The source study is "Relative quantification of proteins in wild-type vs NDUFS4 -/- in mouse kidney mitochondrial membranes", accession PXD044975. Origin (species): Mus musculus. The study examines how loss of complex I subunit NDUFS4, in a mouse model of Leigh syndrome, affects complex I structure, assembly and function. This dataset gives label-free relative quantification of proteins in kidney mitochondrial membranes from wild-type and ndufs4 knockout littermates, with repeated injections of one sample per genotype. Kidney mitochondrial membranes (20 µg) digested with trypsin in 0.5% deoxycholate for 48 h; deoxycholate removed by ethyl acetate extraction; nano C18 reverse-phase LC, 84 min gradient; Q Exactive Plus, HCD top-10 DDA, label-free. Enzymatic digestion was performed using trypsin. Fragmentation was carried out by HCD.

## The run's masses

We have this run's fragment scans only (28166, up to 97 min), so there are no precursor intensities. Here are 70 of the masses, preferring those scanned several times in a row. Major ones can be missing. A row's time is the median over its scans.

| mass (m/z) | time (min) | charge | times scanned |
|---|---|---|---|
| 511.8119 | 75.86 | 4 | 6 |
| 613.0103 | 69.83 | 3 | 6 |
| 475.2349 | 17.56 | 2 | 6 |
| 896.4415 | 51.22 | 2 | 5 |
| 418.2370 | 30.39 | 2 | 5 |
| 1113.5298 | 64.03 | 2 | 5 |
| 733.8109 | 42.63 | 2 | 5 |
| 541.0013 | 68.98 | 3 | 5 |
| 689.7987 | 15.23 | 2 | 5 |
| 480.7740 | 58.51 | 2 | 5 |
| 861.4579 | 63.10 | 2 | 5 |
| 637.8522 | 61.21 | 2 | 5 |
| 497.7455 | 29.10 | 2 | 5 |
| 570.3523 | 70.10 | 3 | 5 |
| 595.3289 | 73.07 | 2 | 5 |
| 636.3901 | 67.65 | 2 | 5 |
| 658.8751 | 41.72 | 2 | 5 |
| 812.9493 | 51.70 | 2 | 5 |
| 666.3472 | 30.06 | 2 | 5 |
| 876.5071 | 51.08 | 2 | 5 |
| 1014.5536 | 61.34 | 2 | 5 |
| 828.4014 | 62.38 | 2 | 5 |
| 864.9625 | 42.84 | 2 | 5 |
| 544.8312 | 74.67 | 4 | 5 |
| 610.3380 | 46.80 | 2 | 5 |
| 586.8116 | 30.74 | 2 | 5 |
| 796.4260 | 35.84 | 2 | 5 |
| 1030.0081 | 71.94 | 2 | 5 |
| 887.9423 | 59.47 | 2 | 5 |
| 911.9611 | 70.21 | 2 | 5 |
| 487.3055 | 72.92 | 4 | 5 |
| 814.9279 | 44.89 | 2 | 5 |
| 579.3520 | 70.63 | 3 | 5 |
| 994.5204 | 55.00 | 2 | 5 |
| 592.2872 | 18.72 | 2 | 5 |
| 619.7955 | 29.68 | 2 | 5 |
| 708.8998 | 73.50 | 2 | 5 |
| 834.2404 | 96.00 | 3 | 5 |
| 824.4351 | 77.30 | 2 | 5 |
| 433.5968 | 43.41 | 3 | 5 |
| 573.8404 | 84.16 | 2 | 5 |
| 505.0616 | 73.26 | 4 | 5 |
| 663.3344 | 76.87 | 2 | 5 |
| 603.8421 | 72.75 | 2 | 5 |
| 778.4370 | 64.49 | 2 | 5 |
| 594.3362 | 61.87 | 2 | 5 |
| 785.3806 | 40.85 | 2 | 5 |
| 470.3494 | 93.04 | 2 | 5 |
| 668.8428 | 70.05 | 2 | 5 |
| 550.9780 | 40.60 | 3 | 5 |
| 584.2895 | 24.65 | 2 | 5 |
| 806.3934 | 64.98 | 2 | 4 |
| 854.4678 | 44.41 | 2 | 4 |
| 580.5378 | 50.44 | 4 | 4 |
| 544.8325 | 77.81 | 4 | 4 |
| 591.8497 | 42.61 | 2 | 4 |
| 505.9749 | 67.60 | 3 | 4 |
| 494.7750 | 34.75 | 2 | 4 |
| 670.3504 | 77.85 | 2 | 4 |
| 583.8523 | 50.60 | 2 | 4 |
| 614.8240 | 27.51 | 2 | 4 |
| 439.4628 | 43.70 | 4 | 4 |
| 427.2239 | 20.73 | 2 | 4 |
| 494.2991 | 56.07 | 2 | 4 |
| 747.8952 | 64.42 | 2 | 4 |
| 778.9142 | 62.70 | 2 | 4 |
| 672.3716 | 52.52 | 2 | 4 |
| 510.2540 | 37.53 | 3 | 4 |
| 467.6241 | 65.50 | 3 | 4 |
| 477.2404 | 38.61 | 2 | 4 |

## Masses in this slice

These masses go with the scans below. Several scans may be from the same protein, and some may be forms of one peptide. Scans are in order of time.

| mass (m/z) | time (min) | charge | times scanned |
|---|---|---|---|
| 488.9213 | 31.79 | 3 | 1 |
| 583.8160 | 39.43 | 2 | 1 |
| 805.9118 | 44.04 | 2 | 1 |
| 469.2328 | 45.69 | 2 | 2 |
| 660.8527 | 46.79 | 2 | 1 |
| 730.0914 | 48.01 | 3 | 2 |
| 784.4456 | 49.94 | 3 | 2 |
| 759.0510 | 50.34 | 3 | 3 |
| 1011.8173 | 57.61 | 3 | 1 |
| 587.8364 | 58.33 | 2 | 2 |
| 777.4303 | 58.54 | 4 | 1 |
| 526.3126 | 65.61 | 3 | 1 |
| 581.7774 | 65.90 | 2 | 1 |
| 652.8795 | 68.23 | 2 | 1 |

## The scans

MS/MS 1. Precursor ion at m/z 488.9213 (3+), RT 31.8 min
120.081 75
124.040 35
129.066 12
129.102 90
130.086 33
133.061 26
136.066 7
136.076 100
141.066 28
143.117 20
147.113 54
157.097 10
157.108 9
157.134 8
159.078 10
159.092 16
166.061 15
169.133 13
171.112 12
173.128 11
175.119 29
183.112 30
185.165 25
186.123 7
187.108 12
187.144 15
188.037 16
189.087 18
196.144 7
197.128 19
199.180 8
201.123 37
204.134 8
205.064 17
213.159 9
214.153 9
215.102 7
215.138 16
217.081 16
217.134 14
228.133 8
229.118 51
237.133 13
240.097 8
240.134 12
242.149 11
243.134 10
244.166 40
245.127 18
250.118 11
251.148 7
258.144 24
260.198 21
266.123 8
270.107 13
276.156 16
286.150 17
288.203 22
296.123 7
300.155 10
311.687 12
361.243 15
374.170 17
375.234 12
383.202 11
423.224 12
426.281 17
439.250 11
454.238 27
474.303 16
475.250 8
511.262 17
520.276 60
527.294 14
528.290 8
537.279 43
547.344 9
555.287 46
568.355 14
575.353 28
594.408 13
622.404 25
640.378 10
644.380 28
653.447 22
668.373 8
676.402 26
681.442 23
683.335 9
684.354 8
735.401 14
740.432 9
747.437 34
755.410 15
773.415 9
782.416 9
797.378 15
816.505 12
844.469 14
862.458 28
Marked peaks: 147.113 -> y1 +K, 276.156 -> y2 +E, 423.224 -> y3 +F, 520.276 -> y4 +P, 683.335 -> y5 +Y, 797.378 -> y6 +N, 286.150 -> b2 +RE, 383.202 -> b3 +P, 454.238 -> b4 +A, 555.287 -> b5 +T, 668.373 -> b6 +I, 782.416 -> b7 +N, 129.102 -> y1-18, 130.086 -> y1-17, 258.144 -> y2-18, 537.279 -> b5-18, 527.294 -> a5, 640.378 -> a6, 374.170 -> internal PFE, 120.081 -> F immonium, 136.076 -> Y immonium
First choice: REPATINYPFEK
Match confidence: secure
From: NADH dehydrogenase [ubiquinone] iron-sulfur protein 8, mitochondrial (Ndufs8, Q8K3J1)

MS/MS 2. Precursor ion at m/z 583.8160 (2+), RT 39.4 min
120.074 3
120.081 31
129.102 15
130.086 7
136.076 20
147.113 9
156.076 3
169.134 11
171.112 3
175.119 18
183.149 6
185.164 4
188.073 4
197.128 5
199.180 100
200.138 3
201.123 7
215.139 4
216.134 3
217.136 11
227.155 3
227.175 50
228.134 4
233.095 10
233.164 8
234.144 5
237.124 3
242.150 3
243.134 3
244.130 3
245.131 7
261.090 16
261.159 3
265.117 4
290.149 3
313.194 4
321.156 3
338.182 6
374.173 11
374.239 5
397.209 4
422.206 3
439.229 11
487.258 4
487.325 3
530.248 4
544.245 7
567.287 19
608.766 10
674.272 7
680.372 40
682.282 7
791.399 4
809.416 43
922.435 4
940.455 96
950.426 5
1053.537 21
Marked peaks: 175.119 -> y1 +R, 338.182 -> y2 +Y, 439.229 -> y3 +T, 567.287 -> y4 +Q, 680.372 -> y5 +L, 809.416 -> y6 +E, 940.455 -> y7 +M, 1053.537 -> y8 +L, 227.175 -> b2 +IL, 487.258 -> b4 +ME, 321.156 -> y2-17, 422.206 -> y3-17, 791.399 -> y6-18, 199.180 -> a2, 215.139 -> internal EL-28, 217.136 -> internal LM-28, 233.095 -> internal ME-28, 237.124 -> internal TY-28, 242.150 -> internal LQ, 243.134 -> internal EL, 245.131 -> internal LM, 261.090 -> internal ME, 265.117 -> internal TY, 374.173 -> internal LME, 136.076 -> Y immonium
First choice: ILMELQTYR
Match confidence: secure
From: Pyruvate dehydrogenase E1 component subunit alpha, somatic form, mitochondrial (Pdha1, P35486)

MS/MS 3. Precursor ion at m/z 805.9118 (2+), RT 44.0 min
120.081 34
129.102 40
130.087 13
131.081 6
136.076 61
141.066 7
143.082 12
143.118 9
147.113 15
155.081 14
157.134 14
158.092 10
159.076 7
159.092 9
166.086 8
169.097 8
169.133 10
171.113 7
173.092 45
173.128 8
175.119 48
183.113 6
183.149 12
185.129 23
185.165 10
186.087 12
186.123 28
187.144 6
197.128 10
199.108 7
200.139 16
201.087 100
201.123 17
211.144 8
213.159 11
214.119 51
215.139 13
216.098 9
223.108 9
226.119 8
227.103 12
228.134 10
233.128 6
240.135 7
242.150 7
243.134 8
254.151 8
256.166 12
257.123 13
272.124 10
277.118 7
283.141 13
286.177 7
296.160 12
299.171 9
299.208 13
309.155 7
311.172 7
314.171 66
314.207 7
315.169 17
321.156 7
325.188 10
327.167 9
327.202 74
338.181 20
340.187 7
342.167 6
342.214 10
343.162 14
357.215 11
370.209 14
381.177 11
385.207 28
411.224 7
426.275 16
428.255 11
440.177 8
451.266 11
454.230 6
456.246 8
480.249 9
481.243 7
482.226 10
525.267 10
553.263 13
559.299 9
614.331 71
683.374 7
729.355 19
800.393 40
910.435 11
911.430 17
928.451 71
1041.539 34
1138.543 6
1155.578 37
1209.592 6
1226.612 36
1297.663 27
Marked peaks: 175.119 -> y1 +R, 338.181 -> y2 +Y, 451.266 -> y3 +L, 614.331 -> y4 +Y, 729.355 -> y5 +D, 800.393 -> y6 +A, 928.451 -> y7 +Q, 1041.539 -> y8 +I, 1155.578 -> y9 +N, 1226.612 -> y10 +A, 1297.663 -> y11 +A, 201.087 -> b2 +AE, 314.171 -> b3 +I, 385.207 -> b4 +A, 456.246 -> b5 +A, 683.374 -> b7 +NI, 158.092 -> y1-17, 321.156 -> y2-17, 910.435 -> y7-18, 911.430 -> y7-17, 1138.543 -> y9-17, 1209.592 -> y10-17, 296.160 -> b3-18, 553.263 -> b6-17, 173.092 -> a2, 286.177 -> a3, 357.215 -> a4, 143.082 -> internal AA, 157.134 -> internal IA-28, 185.129 -> internal IA, 186.087 -> internal AN, 200.139 -> internal NI-28, 215.139 -> internal EI-28, 228.134 -> internal NI, 242.150 -> internal IQ, 243.134 -> internal EI, 256.166 -> internal IAA, 257.123 -> internal AAN, 299.171 -> internal ANI, 370.209 -> internal IAAN, 136.076 -> Y immonium
First choice: AEIAANIQADYLYR
Match confidence: secure
From: NADH dehydrogenase [ubiquinone] iron-sulfur protein 8, mitochondrial (Ndufs8, Q8K3J1)

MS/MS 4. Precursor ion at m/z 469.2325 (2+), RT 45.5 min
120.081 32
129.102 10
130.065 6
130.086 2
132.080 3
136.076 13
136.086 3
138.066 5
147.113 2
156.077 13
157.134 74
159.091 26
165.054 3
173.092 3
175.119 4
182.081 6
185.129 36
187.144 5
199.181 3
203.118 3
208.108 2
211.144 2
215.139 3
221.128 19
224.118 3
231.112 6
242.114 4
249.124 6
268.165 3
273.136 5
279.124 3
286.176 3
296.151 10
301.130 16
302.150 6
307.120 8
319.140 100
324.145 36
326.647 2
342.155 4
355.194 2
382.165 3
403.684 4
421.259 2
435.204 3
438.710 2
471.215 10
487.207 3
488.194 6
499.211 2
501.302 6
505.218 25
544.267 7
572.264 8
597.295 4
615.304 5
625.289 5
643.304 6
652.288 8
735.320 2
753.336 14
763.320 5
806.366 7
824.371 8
Marked peaks: 182.081 -> y1 +Y, 319.140 -> y2 +H, 505.218 -> y3 +W, 652.288 -> y4 +F, 326.647 -> y4(2+), 753.336 -> y5 +T, 824.371 -> y6 +A, 185.129 -> b2 +LA, 286.176 -> b3 +T, 301.130 -> y2-18, 487.207 -> y3-18, 735.320 -> y5-18, 806.366 -> y6-18, 403.684 -> y6-18(2+), 268.165 -> b3-18, 157.134 -> a2, 173.092 -> internal AT, 221.128 -> internal TF-28, 231.112 -> internal TF-18, 249.124 -> internal TF, 296.151 -> internal WH-28, 324.145 -> internal WH, 435.204 -> internal TFW, 471.215 -> internal FWH, 572.264 -> internal TFWH, 120.081 -> F immonium, 136.076 -> Y immonium, 159.091 -> W immonium
First choice: LATFWHY
Match confidence: secure
From: ATP synthase F(0) complex subunit g, mitochondrial (Atp5mg, Q9CPQ8)

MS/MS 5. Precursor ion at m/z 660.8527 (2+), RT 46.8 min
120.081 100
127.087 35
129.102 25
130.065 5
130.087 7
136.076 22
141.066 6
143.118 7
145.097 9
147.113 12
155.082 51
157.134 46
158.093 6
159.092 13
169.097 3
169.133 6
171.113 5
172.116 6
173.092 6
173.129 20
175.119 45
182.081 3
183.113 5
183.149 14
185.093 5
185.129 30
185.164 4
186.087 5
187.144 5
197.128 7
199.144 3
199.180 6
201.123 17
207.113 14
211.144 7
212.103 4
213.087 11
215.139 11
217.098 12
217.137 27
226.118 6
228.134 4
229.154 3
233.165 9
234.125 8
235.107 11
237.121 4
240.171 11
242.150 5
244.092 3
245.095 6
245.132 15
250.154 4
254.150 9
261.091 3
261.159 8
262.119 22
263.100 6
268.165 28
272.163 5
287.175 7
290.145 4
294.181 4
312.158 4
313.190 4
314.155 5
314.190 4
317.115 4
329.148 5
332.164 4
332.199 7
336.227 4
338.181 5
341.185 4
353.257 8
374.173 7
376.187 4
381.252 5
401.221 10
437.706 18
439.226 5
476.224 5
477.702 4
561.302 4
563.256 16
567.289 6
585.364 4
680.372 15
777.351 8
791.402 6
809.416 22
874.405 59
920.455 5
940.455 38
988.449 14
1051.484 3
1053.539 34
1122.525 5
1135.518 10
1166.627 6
Compared with scan 2, this peptide measures about 154.07 Da heavier. The peaks in common include that scan's y1, y2, y3, y4, y5, y6, y7 and y8. Shifted by that mass: that scan's b2 to 381.252 (b4 here).
Marked peaks: 175.119 -> y1 +R, 338.181 -> y2 +Y, 439.226 -> y3 +T, 567.289 -> y4 +Q, 680.372 -> y5 +L, 809.416 -> y6 +E, 940.455 -> y7 +M, 1053.539 -> y8 +L, 1166.627 -> y9 +I, 155.082 -> b2 +GP, 268.165 -> b3 +I, 381.252 -> b4 +L, 158.093 -> y1-17, 791.402 -> y6-18, 250.154 -> b3-18, 127.087 -> a2, 240.171 -> a3, 353.257 -> a4, 374.173 -> internal LME, 136.076 -> Y immonium
First choice: GPILMELQTYR
Match confidence: secure
From: Pyruvate dehydrogenase E1 component subunit alpha, somatic form, mitochondrial (Pdha1, P35486)

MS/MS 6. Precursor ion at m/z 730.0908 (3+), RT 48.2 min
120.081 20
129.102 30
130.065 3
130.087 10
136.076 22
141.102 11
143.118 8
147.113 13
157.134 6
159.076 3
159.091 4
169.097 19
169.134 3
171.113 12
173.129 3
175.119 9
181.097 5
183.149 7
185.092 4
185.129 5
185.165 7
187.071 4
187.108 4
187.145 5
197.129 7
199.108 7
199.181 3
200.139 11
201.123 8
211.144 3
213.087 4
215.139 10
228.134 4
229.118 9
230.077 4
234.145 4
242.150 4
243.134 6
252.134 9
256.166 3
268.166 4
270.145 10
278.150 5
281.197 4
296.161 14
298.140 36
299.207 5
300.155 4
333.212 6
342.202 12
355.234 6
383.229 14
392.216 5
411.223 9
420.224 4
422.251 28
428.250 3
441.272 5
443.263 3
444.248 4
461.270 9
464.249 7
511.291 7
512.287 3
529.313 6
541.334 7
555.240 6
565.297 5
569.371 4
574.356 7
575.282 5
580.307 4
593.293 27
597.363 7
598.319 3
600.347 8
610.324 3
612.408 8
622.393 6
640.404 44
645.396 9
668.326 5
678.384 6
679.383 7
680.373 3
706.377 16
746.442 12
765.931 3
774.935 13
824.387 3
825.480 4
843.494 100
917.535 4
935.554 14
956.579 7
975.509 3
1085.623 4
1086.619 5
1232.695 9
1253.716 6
Marked peaks: 147.113 -> y1 +K, 333.212 -> y3 +SV, 461.270 -> y4 +Q, 574.356 -> y5 +I, 645.396 -> y6 +A, 746.442 -> y7 +T, 843.494 -> y8 +P, 422.251 -> y8(2+), 956.579 -> y9 +I, 1085.623 -> y10 +E, 1253.716 -> y12 +PA, 774.935 -> y15(2+) +PPT, 200.139 -> b2 +AK, 299.207 -> b3 +V, 428.250 -> b4 +E, 541.334 -> b5 +L, 640.404 -> b6 +V, 935.554 -> b9 +PPT, 1232.695 -> b12 +PAE, 129.102 -> y1-18, 130.087 -> y1-17, 443.263 -> y4-18, 444.248 -> y4-17, 825.480 -> y8-18, 765.931 -> y15-18(2+), 281.197 -> b3-18, 141.102 -> b3-18(2+), 411.223 -> b4-17, 622.393 -> b6-18, 1086.619 -> b11-17, 612.408 -> a6, 157.134 -> internal AI-28, 169.097 -> internal PA, 169.134 -> internal VP-28, 171.113 -> internal PT-28, 181.097 -> internal PT-18, 183.149 -> internal IP-28, 185.129 -> internal AI, 187.108 -> internal SV, 197.129 -> internal VP, 199.108 -> internal PT, 201.123 -> internal VE-28, 211.144 -> internal IP, 215.139 -> internal EL-28, 229.118 -> internal VE, 242.150 -> internal IQ, 243.134 -> internal EL, 252.134 -> internal TPA-18, 270.145 -> internal TPA, 278.150 -> internal PPT-18, 296.161 -> internal PPT, 298.140 -> internal PAE, 342.202 -> internal VEL, 383.229 -> internal IPTA, 441.272 -> internal VELV, 464.249 -> internal PPTPA, 511.291 -> internal PTAIQ, 593.293 -> internal PPTPAE, 598.319 -> internal PTAIQS
First choice: AKVELVPPTPAEIPTAIQSVK
Match confidence: secure
From: ATP synthase F(0) complex subunit g, mitochondrial (Atp5mg, Q9CPQ8)

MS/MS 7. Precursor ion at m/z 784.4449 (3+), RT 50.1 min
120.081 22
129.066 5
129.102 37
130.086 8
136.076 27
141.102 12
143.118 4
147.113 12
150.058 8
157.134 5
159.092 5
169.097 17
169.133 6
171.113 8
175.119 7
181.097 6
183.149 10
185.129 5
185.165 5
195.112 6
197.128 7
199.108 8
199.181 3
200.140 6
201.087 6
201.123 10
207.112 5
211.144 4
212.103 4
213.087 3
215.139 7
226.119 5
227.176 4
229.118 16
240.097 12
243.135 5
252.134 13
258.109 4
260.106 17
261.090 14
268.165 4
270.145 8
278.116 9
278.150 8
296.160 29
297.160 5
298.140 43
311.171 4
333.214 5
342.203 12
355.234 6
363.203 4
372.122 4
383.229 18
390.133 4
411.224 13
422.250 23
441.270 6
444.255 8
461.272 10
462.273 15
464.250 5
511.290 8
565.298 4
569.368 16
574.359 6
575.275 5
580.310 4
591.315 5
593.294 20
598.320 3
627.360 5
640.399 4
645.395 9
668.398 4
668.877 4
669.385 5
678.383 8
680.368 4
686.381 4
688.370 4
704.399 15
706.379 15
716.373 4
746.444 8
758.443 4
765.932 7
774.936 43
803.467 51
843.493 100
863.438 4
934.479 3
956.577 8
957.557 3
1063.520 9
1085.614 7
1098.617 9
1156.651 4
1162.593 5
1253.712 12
Compared with scan 6, the neutral mass is about 163.06 Da heavier. The peaks in common include that scan's y6, y7, y8, y8(2+), y9, y10, y12 and y15(2+). Shifted by that mass: scan 6's b2 to 363.203 (b3 here), b3 to 462.273 (b4 here), b4 to 591.315 (b5 here), b5 to 704.399 (b6 here), b6 to 803.467 (b7 here).
Marked peaks: 147.113 -> y1 +K, 333.214 -> y3 +SV, 461.272 -> y4 +Q, 574.359 -> y5 +I, 645.395 -> y6 +A, 746.444 -> y7 +T, 843.493 -> y8 +P, 422.250 -> y8(2+), 956.577 -> y9 +I, 1085.614 -> y10 +E, 1156.651 -> y11 +A, 1253.712 -> y12 +P, 627.360 -> y12(2+), 774.936 -> y15(2+) +PPT, 363.203 -> b3 +YAK, 462.273 -> b4 +V, 591.315 -> b5 +E, 296.160 -> b5(2+), 704.399 -> b6 +L, 803.467 -> b7 +V, 1098.617 -> b10 +PPT, 129.102 -> y1-18, 130.086 -> y1-17, 668.877 -> y13-18(2+), 765.932 -> y15-18(2+), 444.255 -> b4-18, 686.381 -> b6-18, 207.112 -> a2, 141.102 -> internal PA-28, 157.134 -> internal AI-28, 169.097 -> internal PA, 169.133 -> internal VP-28, 171.113 -> internal PT-28, 181.097 -> internal PT-18, 183.149 -> internal IP-28, 185.129 -> internal AI, 195.112 -> internal PP, 197.128 -> internal VP, 199.108 -> internal PT, 200.140 -> internal AK, 201.087 -> internal AE, 201.123 -> internal VE-28, 211.144 -> internal IP, 215.139 -> internal EL-28, 229.118 -> internal VE, 243.135 -> internal EL, 252.134 -> internal TPA-18, 270.145 -> internal TPA, 298.140 -> internal PAE, 342.203 -> internal VEL, 383.229 -> internal IPTA, 411.224 -> internal PAEI, 441.270 -> internal VELV, 464.250 -> internal PPTPA, 511.290 -> internal PTAIQ, 593.294 -> internal PPTPAE, 598.320 -> internal PTAIQS, 136.076 -> Y immonium
First choice: YAKVELVPPTPAEIPTAIQSVK
Match confidence: secure
From: ATP synthase F(0) complex subunit g, mitochondrial (Atp5mg, Q9CPQ8)

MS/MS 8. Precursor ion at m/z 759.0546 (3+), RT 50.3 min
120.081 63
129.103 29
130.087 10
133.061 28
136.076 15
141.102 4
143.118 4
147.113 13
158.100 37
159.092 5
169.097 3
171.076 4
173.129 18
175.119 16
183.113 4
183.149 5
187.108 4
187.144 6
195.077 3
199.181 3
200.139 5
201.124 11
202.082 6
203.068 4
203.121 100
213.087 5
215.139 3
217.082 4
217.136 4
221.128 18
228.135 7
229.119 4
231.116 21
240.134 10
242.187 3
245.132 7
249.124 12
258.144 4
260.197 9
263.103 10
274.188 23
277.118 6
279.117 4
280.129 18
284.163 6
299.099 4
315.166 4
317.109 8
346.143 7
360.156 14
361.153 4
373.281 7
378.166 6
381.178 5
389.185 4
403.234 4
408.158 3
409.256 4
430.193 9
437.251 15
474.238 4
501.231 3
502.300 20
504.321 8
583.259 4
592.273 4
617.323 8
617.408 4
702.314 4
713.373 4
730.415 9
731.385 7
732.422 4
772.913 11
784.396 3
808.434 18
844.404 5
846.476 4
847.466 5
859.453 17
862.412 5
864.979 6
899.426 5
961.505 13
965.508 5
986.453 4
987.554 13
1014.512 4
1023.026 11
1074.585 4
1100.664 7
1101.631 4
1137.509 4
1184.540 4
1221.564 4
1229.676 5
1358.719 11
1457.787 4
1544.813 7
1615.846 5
Marked peaks: 175.119 -> y1 +R, 274.188 -> y2 +V, 403.234 -> y3 +E, 502.300 -> y4 +V, 617.323 -> y5 +D, 730.415 -> y6 +I, 859.453 -> y7 +E, 987.554 -> y8 +K, 1229.676 -> y10 +EL, 1358.719 -> y11 +E, 1457.787 -> y12 +V, 1544.813 -> y13 +S, 772.913 -> y13(2+), 1615.846 -> y14 +A, 808.434 -> y14(2+), 864.979 -> y15(2+) +L, 965.508 -> y17(2+) +SN, 1023.026 -> y18(2+) +N[+0.9840], 231.116 -> b2 +MV, 346.143 -> b3 +N[+0.9840], 1014.512 -> y18-17(2+), 899.426 -> b9-18, 203.121 -> a2, 240.134 -> internal ASV-18, 258.144 -> internal ASV, 299.099 -> internal N[+0.9840]SN-18, 315.166 -> internal SNL, 317.109 -> internal N[+0.9840]SN, 430.193 -> internal N[+0.9840]SNL
First choice: MVN[+0.9840]SNLASVEELKEIDVEVR
Match confidence: secure
From: Pyruvate dehydrogenase E1 component subunit alpha, somatic form, mitochondrial (Pdha1, P35486)

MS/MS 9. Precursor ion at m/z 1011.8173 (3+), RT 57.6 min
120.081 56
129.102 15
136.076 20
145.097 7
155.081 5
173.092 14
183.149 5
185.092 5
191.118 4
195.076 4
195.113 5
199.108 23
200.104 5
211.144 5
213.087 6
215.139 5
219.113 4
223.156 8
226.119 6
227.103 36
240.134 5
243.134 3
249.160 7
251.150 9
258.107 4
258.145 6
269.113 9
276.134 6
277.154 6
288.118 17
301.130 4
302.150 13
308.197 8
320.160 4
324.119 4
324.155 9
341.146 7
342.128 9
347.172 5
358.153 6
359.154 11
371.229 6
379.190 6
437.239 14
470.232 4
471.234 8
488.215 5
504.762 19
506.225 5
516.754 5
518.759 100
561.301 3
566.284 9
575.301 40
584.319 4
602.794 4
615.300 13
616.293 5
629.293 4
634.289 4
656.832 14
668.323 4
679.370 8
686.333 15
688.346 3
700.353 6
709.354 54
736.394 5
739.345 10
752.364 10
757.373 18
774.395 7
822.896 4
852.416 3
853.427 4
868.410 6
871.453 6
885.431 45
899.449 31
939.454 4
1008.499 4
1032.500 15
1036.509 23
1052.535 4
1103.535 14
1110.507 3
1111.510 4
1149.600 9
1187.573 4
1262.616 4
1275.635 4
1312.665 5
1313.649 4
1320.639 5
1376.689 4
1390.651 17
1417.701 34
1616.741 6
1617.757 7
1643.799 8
Marked peaks: 269.113 -> y2 +YS, 739.345 -> y6, 852.416 -> y7 +L, 1110.507 -> y9 +EE, 1320.639 -> y11 +PL, 1417.701 -> y12 +P, 709.354 -> y12(2+), 1643.799 -> y14 +PE, 258.145 -> b2 +KE, 371.229 -> b3 +I, 615.300 -> b5 +ED, 686.333 -> b6 +A, 757.373 -> b7 +A, 379.190 -> b7(2+), 885.431 -> b8 +Q, 1032.500 -> b9 +F, 516.754 -> b9(2+), 1103.535 -> b10 +A, 602.794 -> b11(2+) +T, 1275.635 -> b12 +A, 1390.651 -> b13 +D, 1616.741 -> b15 +PE, 700.353 -> y12-18(2+), 240.134 -> b2-18, 668.323 -> b6-18, 868.410 -> b8-17, 258.107 -> internal DAA, 288.118 -> internal TAD, 302.150 -> internal FAT-18, 308.197 -> internal PPL, 320.160 -> internal FAT, 324.119 -> internal DPE-18, 324.155 -> internal PEP, 342.128 -> internal DPE, 347.172 -> internal AQF, 358.153 -> internal GYH, 359.154 -> internal ATAD, 437.239 -> internal EPPL, 471.234 -> internal LGYH, 566.284 -> internal PPLEE, 679.370 -> internal PPLEEL, 120.081 -> F immonium, 136.076 -> Y immonium, 1111.510 -> y9 M+1, 1617.757 -> b15 M+1
First choice: KEIEDAAQFATADPEPPLEELGYHIYS
Match confidence: secure
From: Pyruvate dehydrogenase E1 component subunit alpha, somatic form, mitochondrial (Pdha1, P35486)

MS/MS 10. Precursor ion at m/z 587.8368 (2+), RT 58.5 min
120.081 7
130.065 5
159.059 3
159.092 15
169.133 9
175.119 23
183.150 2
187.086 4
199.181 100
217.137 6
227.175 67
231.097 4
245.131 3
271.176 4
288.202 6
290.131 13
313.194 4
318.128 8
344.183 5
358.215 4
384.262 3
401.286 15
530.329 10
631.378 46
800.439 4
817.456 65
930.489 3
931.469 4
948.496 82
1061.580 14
Marked peaks: 175.119 -> y1 +R, 288.202 -> y2 +I, 401.286 -> y3 +L, 530.329 -> y4 +E, 631.378 -> y5 +T, 817.456 -> y6 +W, 948.496 -> y7 +M, 1061.580 -> y8 +L, 227.175 -> b2 +IL, 358.215 -> b3 +M, 271.176 -> y2-17, 384.262 -> y3-17, 930.489 -> y7-18, 931.469 -> y7-17, 199.181 -> a2, 217.137 -> internal LM-28, 231.097 -> internal TE, 245.131 -> internal LM, 290.131 -> internal MW-28, 318.128 -> internal MW, 344.183 -> internal TEL, 159.092 -> W immonium
First choice: ILMWTELIR
Match confidence: secure
From: NADH dehydrogenase [ubiquinone] iron-sulfur protein 8, mitochondrial (Ndufs8, Q8K3J1)

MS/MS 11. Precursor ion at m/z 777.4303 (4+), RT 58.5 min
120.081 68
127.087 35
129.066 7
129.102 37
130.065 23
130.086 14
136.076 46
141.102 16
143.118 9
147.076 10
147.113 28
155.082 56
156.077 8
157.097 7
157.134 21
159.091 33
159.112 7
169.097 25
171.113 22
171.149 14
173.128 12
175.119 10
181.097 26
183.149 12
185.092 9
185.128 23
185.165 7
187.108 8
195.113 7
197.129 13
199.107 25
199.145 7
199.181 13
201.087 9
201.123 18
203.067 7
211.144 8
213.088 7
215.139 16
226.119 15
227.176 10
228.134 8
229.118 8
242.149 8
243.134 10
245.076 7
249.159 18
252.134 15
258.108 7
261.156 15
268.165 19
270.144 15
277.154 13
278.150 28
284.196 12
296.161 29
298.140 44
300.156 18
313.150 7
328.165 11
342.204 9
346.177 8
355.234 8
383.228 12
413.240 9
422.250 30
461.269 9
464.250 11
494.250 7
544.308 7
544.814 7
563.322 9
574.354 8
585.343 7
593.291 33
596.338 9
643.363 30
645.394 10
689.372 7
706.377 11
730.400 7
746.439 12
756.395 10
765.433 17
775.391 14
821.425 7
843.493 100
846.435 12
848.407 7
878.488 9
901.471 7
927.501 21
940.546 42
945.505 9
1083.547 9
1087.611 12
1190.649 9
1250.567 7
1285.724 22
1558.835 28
Against scan 7, the neutral mass is about 755.38 Da heavier. The peaks in common include scan 7's y1, y4, y5, y6, y7, y8 and y8(2+). Shifted by that mass: that scan's b7 to 1558.835 (b13 here).
Marked peaks: 147.113 -> y1 +K, 461.269 -> y4 +QSV, 574.354 -> y5 +I, 645.394 -> y6 +A, 746.439 -> y7 +T, 843.493 -> y8 +P, 422.250 -> y8(2+), 185.128 -> b2 +LA, 730.400 -> b12(2+), 1558.835 -> b13 +V, 927.501 -> b16(2+) +PPT, 129.102 -> y1-18, 130.086 -> y1-17, 413.240 -> y8-18(2+), 268.165 -> b3-18, 157.134 -> a2, 252.134 -> internal TPA-18, 270.144 -> internal TPA, 278.150 -> internal PPT-18, 296.161 -> internal PPT, 298.140 -> internal PAE, 342.204 -> internal VEL, 383.228 -> internal IPTA, 464.250 -> internal PPTPA, 593.291 -> internal PPTPAE, 120.081 -> F immonium, 136.076 -> Y immonium, 159.091 -> W immonium
First choice: LATFWHYAKVELVPPTPAEIPTAIQSVK
Match confidence: probable
From: ATP synthase F(0) complex subunit g, mitochondrial (Atp5mg, Q9CPQ8)

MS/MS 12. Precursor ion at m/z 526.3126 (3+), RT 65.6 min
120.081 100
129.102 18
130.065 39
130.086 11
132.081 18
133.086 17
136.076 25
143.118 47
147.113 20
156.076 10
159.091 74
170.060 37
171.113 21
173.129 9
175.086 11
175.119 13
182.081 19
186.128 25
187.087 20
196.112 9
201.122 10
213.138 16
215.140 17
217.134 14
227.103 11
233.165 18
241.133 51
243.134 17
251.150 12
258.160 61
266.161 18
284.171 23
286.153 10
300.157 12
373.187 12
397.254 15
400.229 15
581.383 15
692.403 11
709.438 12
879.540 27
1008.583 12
Marked peaks: 147.113 -> y1 +K, 284.171 -> y2 +H, 397.254 -> y3 +L, 581.383 -> y5 +AI, 709.438 -> y6 +Q, 879.540 -> y8 +GL, 1008.583 -> y9 +E, 286.153 -> b2 +WV, 129.102 -> y1-18, 130.086 -> y1-17, 266.161 -> y2-18, 692.403 -> y6-17, 258.160 -> a2, 300.157 -> internal LEG, 159.091 -> W immonium
First choice: WVGILEGLQAILHK
Match confidence: secure
From: Serine/threonine-protein kinase MRCK beta (Cdc42bpb, Q7TT50)

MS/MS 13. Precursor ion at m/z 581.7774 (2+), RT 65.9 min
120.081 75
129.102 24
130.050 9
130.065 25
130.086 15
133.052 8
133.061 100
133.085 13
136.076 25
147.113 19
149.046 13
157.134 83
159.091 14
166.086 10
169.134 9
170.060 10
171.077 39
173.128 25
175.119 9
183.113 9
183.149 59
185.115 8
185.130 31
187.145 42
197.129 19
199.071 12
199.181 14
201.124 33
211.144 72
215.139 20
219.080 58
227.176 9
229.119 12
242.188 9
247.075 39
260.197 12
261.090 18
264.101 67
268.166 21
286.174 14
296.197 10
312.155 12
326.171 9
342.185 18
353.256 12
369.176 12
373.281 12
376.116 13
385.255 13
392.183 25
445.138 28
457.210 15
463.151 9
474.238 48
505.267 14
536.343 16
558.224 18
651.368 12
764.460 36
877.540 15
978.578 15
Marked peaks: 133.061 -> y1 +N, 264.101 -> y2 +M, 474.238 -> y4 +PL, 247.075 -> b2 +DM, 376.116 -> b3 +E, 463.151 -> b4 +S, 457.210 -> y4-17, 445.138 -> b4-18, 558.224 -> b5-18, 219.080 -> a2, 342.185 -> internal PLM
First choice: DMESLLPLMN
Match confidence: secure
From: PAT complex subunit CCDC47 (Ccdc47, Q9D024)

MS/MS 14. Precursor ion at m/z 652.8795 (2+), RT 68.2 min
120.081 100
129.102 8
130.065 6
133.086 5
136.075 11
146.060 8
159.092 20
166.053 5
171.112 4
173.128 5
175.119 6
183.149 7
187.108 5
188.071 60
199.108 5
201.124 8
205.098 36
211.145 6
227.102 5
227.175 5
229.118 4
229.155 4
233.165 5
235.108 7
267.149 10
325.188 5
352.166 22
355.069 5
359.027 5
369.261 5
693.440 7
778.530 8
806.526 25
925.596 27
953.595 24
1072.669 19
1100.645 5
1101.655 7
Marked peaks: 205.098 -> y1 +W, 352.166 -> y2 +F, 369.261 -> b3 +VLR, 693.440 -> b7, 806.526 -> b8 +L, 953.595 -> b9 +F, 778.530 -> a8, 925.596 -> a9, 171.112 -> internal GL, 227.175 -> internal LL, 325.188 -> internal PGGL, 120.081 -> F immonium, 159.092 -> W immonium
First choice: VLRPGGLLFFW
Match confidence: secure
From: Thiol S-methyltransferase TMT1B (Tmt1b, Q9DD20)

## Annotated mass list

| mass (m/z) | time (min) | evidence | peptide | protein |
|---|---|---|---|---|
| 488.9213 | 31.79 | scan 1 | REPATINYPFEK | Ndufs8 |
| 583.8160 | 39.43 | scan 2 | ILMELQTYR | Pdha1 |
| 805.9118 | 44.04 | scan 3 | AEIAANIQADYLYR | Ndufs8 |
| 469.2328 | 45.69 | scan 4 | LATFWHY | Atp5mg |
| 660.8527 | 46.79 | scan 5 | GPILMELQTYR | Pdha1 |
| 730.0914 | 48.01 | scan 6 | AKVELVPPTPAEIPTAIQSVK | Atp5mg |
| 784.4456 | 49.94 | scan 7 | YAKVELVPPTPAEIPTAIQSVK | Atp5mg |
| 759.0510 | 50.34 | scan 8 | MVN[+0.9840]SNLASVEELKEIDVEVR | Pdha1 |
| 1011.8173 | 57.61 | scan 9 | KEIEDAAQFATADPEPPLEELGYHIYS | Pdha1 |
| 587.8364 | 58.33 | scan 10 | ILMWTELIR | Ndufs8 |
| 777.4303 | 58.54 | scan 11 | LATFWHYAKVELVPPTPAEIPTAIQSVK | Atp5mg |
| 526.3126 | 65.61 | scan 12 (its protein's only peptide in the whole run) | WVGILEGLQAILHK | Cdc42bpb (rests on one peptide) |
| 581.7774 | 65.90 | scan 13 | DMESLLPLMN | Ccdc47 |
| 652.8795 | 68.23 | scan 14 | VLRPGGLLFFW | Tmt1b |

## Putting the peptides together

- Scans 1, 3 and 10: 3 peptides of NADH dehydrogenase [ubiquinone] iron-sulfur protein 8, mitochondrial (Ndufs8, Q8K3J1). These scans cover residues 60-68, 79-90 and 199-212 of its 212 residues.
- Scans 2, 5, 8 and 9: 4 peptides of Pyruvate dehydrogenase E1 component subunit alpha, somatic form, mitochondrial (Pdha1, P35486). These scans cover residues 278-288 and 324-370 of its 390 residues.
- Scans 4, 6, 7 and 11: 4 peptides of ATP synthase F(0) complex subunit g, mitochondrial (Atp5mg, Q9CPQ8). These scans cover residues 27-54 of its 103 residues.